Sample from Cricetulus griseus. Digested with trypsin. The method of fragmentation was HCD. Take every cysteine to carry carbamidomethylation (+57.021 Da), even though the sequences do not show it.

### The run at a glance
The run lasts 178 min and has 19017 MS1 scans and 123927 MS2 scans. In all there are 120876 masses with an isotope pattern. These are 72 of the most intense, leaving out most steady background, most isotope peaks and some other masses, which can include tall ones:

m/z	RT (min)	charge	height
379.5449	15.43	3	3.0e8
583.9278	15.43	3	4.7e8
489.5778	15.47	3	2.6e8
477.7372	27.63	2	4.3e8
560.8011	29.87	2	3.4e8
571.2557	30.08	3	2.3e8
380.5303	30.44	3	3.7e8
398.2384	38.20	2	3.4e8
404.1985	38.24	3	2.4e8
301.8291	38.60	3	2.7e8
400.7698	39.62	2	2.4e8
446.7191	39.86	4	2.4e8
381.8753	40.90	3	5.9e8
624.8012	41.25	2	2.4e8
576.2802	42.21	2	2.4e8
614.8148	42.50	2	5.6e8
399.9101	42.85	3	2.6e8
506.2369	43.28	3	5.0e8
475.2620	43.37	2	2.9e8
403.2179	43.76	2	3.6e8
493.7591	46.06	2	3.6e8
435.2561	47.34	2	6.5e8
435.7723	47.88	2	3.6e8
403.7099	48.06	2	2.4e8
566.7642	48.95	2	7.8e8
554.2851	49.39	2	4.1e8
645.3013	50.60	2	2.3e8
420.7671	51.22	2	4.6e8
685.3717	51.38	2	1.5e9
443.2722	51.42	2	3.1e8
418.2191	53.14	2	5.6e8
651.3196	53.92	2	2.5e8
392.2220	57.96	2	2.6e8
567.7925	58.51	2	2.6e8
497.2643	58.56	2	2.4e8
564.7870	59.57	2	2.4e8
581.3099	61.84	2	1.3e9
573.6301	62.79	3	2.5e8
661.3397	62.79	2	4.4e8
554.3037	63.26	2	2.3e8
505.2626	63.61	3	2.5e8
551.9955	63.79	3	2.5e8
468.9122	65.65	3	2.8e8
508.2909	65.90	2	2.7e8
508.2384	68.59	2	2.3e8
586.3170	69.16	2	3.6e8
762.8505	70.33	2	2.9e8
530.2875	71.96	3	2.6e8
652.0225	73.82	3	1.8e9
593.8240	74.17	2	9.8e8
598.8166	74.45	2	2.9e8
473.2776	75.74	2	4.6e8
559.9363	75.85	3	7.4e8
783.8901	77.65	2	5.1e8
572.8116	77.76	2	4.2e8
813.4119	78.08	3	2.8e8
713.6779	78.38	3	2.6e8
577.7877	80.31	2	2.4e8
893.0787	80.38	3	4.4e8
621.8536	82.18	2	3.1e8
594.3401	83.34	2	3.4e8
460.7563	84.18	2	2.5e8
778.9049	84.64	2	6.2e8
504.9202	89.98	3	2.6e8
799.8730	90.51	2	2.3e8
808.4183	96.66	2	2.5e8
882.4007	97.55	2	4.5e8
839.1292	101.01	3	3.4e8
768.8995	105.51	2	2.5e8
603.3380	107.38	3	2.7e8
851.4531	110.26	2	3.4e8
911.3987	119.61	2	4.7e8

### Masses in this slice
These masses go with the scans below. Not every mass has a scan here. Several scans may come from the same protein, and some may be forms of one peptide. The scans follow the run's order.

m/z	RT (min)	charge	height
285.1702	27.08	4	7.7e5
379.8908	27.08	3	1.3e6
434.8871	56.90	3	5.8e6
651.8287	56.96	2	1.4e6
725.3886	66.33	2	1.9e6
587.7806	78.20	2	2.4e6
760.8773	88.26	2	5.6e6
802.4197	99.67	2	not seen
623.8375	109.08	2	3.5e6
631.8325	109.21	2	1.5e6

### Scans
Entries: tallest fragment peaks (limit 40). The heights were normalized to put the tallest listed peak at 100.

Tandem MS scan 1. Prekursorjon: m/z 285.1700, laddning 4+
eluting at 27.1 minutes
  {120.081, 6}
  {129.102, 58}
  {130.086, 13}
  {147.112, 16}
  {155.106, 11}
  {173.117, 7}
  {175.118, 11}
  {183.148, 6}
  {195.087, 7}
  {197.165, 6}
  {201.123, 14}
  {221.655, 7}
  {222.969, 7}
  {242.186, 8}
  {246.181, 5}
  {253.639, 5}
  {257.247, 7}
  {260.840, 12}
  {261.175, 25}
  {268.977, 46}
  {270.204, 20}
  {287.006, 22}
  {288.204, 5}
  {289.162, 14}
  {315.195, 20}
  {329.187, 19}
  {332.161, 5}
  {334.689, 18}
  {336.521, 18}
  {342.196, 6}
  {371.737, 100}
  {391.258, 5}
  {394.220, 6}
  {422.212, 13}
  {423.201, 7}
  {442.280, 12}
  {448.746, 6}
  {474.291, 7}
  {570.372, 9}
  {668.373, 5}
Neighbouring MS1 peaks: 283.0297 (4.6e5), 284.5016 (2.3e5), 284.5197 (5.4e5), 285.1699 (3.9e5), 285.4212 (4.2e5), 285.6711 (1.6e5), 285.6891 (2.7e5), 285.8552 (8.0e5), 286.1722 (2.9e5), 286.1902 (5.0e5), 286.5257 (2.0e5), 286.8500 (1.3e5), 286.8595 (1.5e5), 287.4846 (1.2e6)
Interpretation: LKDIGHEVVK, 0.90
Source protein: Peroxisomal multifunctional enzyme type 2 (H671_2g5588, A0A061IM51)
Matched peaks: 147.112: y1 +K; 246.181: y2 +V; 474.291: y4 +EV; 668.373: y6 +GH; 334.689: y6++; 448.746: y8++ +DI; 342.196: y9+++ +K; 242.186: b2 +LK; 129.102: y1-H2O; 130.086: y1-NH3

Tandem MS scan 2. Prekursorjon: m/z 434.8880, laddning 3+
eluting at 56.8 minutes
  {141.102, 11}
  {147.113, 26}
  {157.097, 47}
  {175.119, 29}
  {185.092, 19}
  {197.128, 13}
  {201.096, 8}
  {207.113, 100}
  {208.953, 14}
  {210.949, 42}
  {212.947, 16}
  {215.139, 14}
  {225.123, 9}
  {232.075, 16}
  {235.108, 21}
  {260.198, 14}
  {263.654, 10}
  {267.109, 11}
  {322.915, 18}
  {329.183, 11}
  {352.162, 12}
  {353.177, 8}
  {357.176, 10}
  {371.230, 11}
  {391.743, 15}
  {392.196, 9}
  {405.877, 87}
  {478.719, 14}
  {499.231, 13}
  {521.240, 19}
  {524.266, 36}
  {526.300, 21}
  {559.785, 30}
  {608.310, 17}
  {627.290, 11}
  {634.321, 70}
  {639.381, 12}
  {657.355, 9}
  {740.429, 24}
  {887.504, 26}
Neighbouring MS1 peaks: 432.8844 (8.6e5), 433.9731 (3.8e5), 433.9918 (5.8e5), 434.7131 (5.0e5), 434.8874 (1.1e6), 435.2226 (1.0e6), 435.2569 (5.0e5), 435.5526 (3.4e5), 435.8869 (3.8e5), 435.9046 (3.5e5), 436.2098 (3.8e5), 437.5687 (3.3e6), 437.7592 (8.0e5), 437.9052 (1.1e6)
Interpretation: SPACFTLHELK, 0.99
Source protein: Ran GTPase-activating protein 1 (Rangap1, A0A9J7FLS2)
Matched peaks: 147.113: y1 +K; 260.198: y2 +L; 526.300: y4 +HE; 263.654: y4++; 639.381: y5 +L; 740.429: y6 +T; 887.504: y7 +F; 524.266: y8++ +C; 559.785: y9++ +A; 608.310: y10++ +P; 405.877: y10+++; 185.092: b2 +SP; 371.230: y3-H2O; 157.097: a2

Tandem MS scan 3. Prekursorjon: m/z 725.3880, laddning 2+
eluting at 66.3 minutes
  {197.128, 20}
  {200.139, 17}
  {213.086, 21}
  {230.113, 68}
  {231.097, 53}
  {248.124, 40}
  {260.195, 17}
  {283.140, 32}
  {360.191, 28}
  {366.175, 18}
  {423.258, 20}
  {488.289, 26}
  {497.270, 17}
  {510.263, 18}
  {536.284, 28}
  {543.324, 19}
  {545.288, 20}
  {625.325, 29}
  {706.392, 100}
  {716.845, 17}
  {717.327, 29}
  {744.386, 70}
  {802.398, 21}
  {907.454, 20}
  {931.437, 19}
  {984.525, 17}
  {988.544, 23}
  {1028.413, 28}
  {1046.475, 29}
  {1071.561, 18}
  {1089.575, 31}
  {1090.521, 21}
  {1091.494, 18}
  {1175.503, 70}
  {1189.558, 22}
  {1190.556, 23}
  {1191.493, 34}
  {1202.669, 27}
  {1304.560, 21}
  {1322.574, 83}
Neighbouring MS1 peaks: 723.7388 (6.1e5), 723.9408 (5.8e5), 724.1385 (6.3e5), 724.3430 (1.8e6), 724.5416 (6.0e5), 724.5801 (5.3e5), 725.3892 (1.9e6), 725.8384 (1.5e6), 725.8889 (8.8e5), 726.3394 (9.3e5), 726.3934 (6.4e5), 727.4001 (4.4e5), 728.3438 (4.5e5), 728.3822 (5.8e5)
Interpretation: FAKPVYPGQTLQT, 0.90
Source protein: Peroxisomal multifunctional enzyme type 2 (H671_2g5588, A0A061IM51)
Matched peaks: 248.124: y2 +QT; 744.386: y7; 907.454: y8 +Y; 543.324: b5; 706.392: b6 +Y; 988.544: b9 +PGQ; 1089.575: b10 +T; 545.288: b10++; 1202.669: b11 +L; 230.113: y2-H2O; 231.097: y2-NH3; 1071.561: b10-H2O; 536.284: b10-H2O++; 197.128: int. PV; 200.139: int. AK; 283.140: int. PGQ; 360.191: int. PVY; 488.289: int. KPVY; 497.270: int. PGQTL

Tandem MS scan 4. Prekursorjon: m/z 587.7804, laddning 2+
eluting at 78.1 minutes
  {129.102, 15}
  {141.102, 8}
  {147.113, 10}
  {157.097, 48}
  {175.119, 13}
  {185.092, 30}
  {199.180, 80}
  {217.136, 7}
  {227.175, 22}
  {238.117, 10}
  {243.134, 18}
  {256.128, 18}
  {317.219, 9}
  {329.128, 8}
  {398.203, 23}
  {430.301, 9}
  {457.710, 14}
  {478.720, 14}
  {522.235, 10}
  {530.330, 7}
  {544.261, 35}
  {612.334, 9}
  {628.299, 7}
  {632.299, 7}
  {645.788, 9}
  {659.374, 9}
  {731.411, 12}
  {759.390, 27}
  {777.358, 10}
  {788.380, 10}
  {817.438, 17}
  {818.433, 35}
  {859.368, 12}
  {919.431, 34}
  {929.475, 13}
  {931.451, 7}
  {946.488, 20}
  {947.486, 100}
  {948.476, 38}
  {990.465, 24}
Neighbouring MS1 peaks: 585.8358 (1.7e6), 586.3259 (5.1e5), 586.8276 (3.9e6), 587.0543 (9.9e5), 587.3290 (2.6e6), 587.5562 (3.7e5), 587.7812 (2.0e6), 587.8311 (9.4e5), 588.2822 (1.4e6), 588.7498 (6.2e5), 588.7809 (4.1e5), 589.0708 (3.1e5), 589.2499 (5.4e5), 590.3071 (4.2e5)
Relative to scan 2, this peptide measures about 128.10 Da lighter. Shared peaks include that scan's b2. Shifted by that mass, divided by the ion's charge: scan 2's y4 to 398.203 (y3 here), y6 to 612.334 (y5 here), y7 to 759.390 (y6 here), y10++ to 544.261 (y9++ here).
Interpretation: SPACFTLHEL, 0.99
Source protein: Ran GTPase-activating protein 1 (Rangap1, A0A9J7FLS2)
Matched peaks: 398.203: y3 +HEL; 612.334: y5 +TL; 759.390: y6 +F; 919.431: y7 +C; 990.465: y8 +A; 544.261: y9++ +P; 185.092: b2 +SP; 256.128: b3 +A; 777.358: b7; 457.710: b8++ +H; 522.235: b9++ +E; 243.134: y2-H2O; 238.117: b3-H2O; 157.097: a2; 329.128: int. PAC

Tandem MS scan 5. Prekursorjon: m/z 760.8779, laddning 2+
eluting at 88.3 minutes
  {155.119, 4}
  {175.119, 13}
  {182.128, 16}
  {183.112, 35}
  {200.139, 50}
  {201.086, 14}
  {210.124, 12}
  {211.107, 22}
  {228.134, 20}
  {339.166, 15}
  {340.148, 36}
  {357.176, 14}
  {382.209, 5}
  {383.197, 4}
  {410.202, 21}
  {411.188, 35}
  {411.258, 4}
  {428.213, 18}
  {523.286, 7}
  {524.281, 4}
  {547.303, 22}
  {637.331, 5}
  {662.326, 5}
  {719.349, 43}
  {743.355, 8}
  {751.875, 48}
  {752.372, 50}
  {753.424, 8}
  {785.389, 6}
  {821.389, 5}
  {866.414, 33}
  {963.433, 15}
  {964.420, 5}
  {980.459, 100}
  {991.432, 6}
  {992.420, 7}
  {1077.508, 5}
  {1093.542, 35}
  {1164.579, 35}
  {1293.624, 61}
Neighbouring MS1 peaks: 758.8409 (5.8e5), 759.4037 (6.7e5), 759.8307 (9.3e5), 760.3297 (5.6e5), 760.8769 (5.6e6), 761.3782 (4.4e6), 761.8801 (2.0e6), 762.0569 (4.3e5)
Interpretation: QVEAINFGDCLVR, 0.99
Source protein: Ran GTPase-activating protein 1 (Rangap1, A0A9J7FLS2)
Matched peaks: 175.119: y1 +R; 547.303: y4 +CLV; 662.326: y5 +D; 719.349: y6 +G; 866.414: y7 +F; 980.459: y8 +N; 1093.542: y9 +I; 1164.579: y10 +A; 1293.624: y11 +E; 228.134: b2 +QV; 357.176: b3 +E; 428.213: b4 +A; 963.433: y8-NH3; 210.124: b2-H2O; 211.107: b2-NH3; 339.166: b3-H2O; 340.148: b3-NH3; 410.202: b4-H2O; 411.188: b4-NH3; 523.286: b5-H2O; 637.331: b6-H2O; 200.139: a2; 751.875: precursor-H2O++; 201.086: int. EA; 752.372: precursor-H2O++ M+1

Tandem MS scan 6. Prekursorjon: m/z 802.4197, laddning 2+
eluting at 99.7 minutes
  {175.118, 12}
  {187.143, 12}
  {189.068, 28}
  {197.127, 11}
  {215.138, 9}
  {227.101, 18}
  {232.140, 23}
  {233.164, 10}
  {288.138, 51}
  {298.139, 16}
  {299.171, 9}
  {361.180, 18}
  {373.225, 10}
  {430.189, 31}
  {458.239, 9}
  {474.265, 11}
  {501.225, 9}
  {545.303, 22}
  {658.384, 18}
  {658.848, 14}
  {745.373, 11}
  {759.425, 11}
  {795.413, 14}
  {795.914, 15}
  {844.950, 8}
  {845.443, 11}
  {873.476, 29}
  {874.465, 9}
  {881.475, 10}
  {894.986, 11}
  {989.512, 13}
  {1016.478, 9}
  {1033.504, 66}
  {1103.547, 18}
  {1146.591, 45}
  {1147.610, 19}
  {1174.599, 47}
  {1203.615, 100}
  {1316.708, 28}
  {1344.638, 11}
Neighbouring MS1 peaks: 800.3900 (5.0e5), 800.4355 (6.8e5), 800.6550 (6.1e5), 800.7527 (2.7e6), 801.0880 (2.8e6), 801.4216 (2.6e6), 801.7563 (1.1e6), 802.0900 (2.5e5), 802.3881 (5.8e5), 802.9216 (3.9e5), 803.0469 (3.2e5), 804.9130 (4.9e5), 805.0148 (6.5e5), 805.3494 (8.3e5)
Interpretation: MGVLGLCNTLAIEGR, 0.99
Source protein: Peroxisomal multifunctional enzyme type 2 (H671_2g5588, A0A061IM51)
Matched peaks: 175.118: y1 +R; 232.140: y2 +G; 361.180: y3 +E; 474.265: y4 +I; 545.303: y5 +A; 658.384: y6 +L; 759.425: y7 +T; 873.476: y8 +N; 1033.504: y9 +C; 1146.591: y10 +L; 1203.615: y11 +G; 1316.708: y12 +L; 658.848: y12++; 189.068: b2 +MG; 288.138: b3 +V; 458.239: b5 +LG; 1016.478: y9-NH3; 187.143: int. TL-CO; 197.127: int. TL-H2O; 215.138: int. TL

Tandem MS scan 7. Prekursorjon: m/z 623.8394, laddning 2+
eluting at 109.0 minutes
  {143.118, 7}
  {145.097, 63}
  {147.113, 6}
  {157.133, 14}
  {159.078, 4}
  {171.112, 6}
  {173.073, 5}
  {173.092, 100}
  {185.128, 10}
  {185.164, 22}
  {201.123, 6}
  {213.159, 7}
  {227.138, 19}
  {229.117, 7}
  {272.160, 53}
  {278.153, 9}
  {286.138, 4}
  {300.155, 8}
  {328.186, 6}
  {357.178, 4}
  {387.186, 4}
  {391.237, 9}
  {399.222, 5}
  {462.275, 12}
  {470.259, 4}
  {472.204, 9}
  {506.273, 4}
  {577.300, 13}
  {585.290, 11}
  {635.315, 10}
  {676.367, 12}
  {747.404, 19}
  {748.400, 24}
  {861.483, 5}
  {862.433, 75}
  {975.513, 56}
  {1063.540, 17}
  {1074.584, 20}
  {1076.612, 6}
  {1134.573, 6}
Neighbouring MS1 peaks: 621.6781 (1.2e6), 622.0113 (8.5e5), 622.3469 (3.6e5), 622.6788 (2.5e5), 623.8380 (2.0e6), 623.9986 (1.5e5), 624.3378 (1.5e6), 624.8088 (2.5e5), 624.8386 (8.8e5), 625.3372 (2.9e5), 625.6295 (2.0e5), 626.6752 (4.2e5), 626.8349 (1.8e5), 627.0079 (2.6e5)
Interpretation: TAVLDAVDALMK, 0.99
Source protein: Ran GTPase-activating protein 1 (Rangap1, A0A9J7FLS2)
Matched peaks: 147.113: y1 +K; 278.153: y2 +M; 391.237: y3 +L; 462.275: y4 +A; 577.300: y5 +D; 676.367: y6 +V; 747.404: y7 +A; 862.433: y8 +D; 975.513: y9 +L; 1074.584: y10 +V; 173.092: b2 +TA; 272.160: b3 +V; 145.097: a2; 143.118: int. AV-CO; 157.133: int. AL-CO; 171.112: int. AV; 185.128: int. AL; 185.164: int. VL-CO; 201.123: int. LD-CO; 213.159: int. VL; 229.117: int. LD; 286.138: int. DAV; 300.155: int. LDA; 328.186: int. VLD; 357.178: int. AVDA; 399.222: int. AVLD

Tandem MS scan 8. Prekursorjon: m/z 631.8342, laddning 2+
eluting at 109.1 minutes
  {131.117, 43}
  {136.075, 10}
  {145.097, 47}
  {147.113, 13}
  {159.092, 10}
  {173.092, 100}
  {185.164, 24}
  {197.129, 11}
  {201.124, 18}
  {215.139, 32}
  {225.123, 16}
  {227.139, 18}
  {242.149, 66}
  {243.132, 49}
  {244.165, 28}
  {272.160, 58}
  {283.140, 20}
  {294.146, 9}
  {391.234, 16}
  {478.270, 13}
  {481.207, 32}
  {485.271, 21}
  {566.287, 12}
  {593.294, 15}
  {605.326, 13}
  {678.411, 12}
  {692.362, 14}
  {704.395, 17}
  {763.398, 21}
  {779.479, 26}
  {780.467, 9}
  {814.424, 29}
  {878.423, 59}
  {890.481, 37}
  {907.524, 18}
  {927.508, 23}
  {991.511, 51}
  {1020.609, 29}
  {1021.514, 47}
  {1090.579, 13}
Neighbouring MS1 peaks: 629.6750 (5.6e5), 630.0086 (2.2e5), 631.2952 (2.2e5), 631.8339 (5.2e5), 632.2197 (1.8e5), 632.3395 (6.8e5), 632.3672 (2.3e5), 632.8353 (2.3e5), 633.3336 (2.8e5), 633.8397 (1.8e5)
Relative to scan 7, the neutral mass is about 15.99 Da heavier. Recurring here: that scan's b2, b3 and y1. Moved by the same mass: scan 7's y2 to 294.146, y4 to 478.270, y5 to 593.294, y6 to 692.362, y7 to 763.398.
Interpretation: TAVLDAVDALM(+15.99)K, 0.99
Source protein: Ran GTPase-activating protein 1 (Rangap1, A0A9J7FLS2)
Matched peaks: 147.113: y1 +K; 294.146: y2 +M(+15.99); 478.270: y4 +AL; 593.294: y5 +D; 692.362: y6 +V; 763.398: y7 +A; 878.423: y8 +D; 991.511: y9 +L; 1090.579: y10 +V; 173.092: b2 +TA; 272.160: b3 +V; 814.424: y8-CH4SO; 927.508: y9-CH4SO; 145.097: a2; 244.165: a3
Probably mixed in: LQMWVDVFPK, 2+, precursor 631.83. Ions: 242.149: b2; 391.234: y3; 605.326: y5; 704.395: y6; 1021.514: y8

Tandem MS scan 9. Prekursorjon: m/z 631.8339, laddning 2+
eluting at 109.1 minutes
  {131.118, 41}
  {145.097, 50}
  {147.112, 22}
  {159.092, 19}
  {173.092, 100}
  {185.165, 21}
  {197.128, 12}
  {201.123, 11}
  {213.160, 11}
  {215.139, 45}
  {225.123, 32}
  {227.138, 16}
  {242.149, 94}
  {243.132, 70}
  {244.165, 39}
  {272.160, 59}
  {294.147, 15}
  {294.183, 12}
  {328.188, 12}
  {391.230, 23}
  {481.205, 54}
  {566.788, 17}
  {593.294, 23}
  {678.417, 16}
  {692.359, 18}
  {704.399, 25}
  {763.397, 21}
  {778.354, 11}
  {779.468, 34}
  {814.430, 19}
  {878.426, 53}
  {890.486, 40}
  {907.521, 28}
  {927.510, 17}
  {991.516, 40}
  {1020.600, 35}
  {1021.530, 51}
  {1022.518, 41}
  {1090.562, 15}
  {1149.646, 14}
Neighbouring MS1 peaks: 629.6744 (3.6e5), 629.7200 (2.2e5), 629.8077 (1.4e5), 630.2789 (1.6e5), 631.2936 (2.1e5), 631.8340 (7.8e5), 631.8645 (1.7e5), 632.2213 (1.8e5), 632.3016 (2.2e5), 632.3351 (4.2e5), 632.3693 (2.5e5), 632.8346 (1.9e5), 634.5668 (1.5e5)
Same precursor as scan 8 and at about the same time. Recurring here: scan 8's b3, y1, y2, y5, y6, y7, y8 and y9.
Interpretation: TAVLDAVDALM(+15.99)K, 0.99
Source protein: Ran GTPase-activating protein 1 (Rangap1, A0A9J7FLS2)
Matched peaks: 147.112: y1 +K; 294.147: y2 +M(+15.99); 593.294: y5 +DAL; 692.359: y6 +V; 763.397: y7 +A; 878.426: y8 +D; 991.516: y9 +L; 173.092: b2 +TA; 272.160: b3 +V; 814.430: y8-CH4SO; 927.510: y9-CH4SO; 145.097: a2; 244.165: a3; 328.188: int. VLD
Probably mixed in: IEIQTLTGLFK, 2+, precursor 631.87. Ions: 243.132: b2; 678.417: y6; 779.468: y7; 907.521: y8; 1020.600: y9; 1149.646: y10

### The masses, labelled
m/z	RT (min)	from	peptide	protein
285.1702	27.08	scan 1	LKDIGHEVVK	Peroxisomal multifunctional enzyme type 2 (A0A061IM51)
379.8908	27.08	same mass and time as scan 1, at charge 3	LKDIGHEVVK	Peroxisomal multifunctional enzyme type 2 (A0A061IM51)
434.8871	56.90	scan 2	SPACFTLHELK	Rangap1
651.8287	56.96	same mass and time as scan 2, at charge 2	SPACFTLHELK	Rangap1
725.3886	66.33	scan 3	FAKPVYPGQTLQT	Peroxisomal multifunctional enzyme type 2 (A0A061IM51)
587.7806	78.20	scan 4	SPACFTLHEL	Rangap1
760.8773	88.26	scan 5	QVEAINFGDCLVR	Rangap1
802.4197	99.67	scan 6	MGVLGLCNTLAIEGR	Peroxisomal multifunctional enzyme type 2 (A0A061IM51)
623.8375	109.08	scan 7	TAVLDAVDALMK	Rangap1
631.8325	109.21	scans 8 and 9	TAVLDAVDALM(+15.99)K	Rangap1

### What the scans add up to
- Scans 1, 3 and 6: 3 peptides of Peroxisomal multifunctional enzyme type 2 (H671_2g5588, A0A061IM51). These scans cover residues 169-183, 602-614 and 674-683 of its 775 residues.
- Scans 2, 4, 5, 7, 8 and 9: 4 peptides of Ran GTPase-activating protein 1 (Rangap1, A0A9J7FLS2). These scans cover residues 138-148, 265-277 and 487-498 of its 586 residues.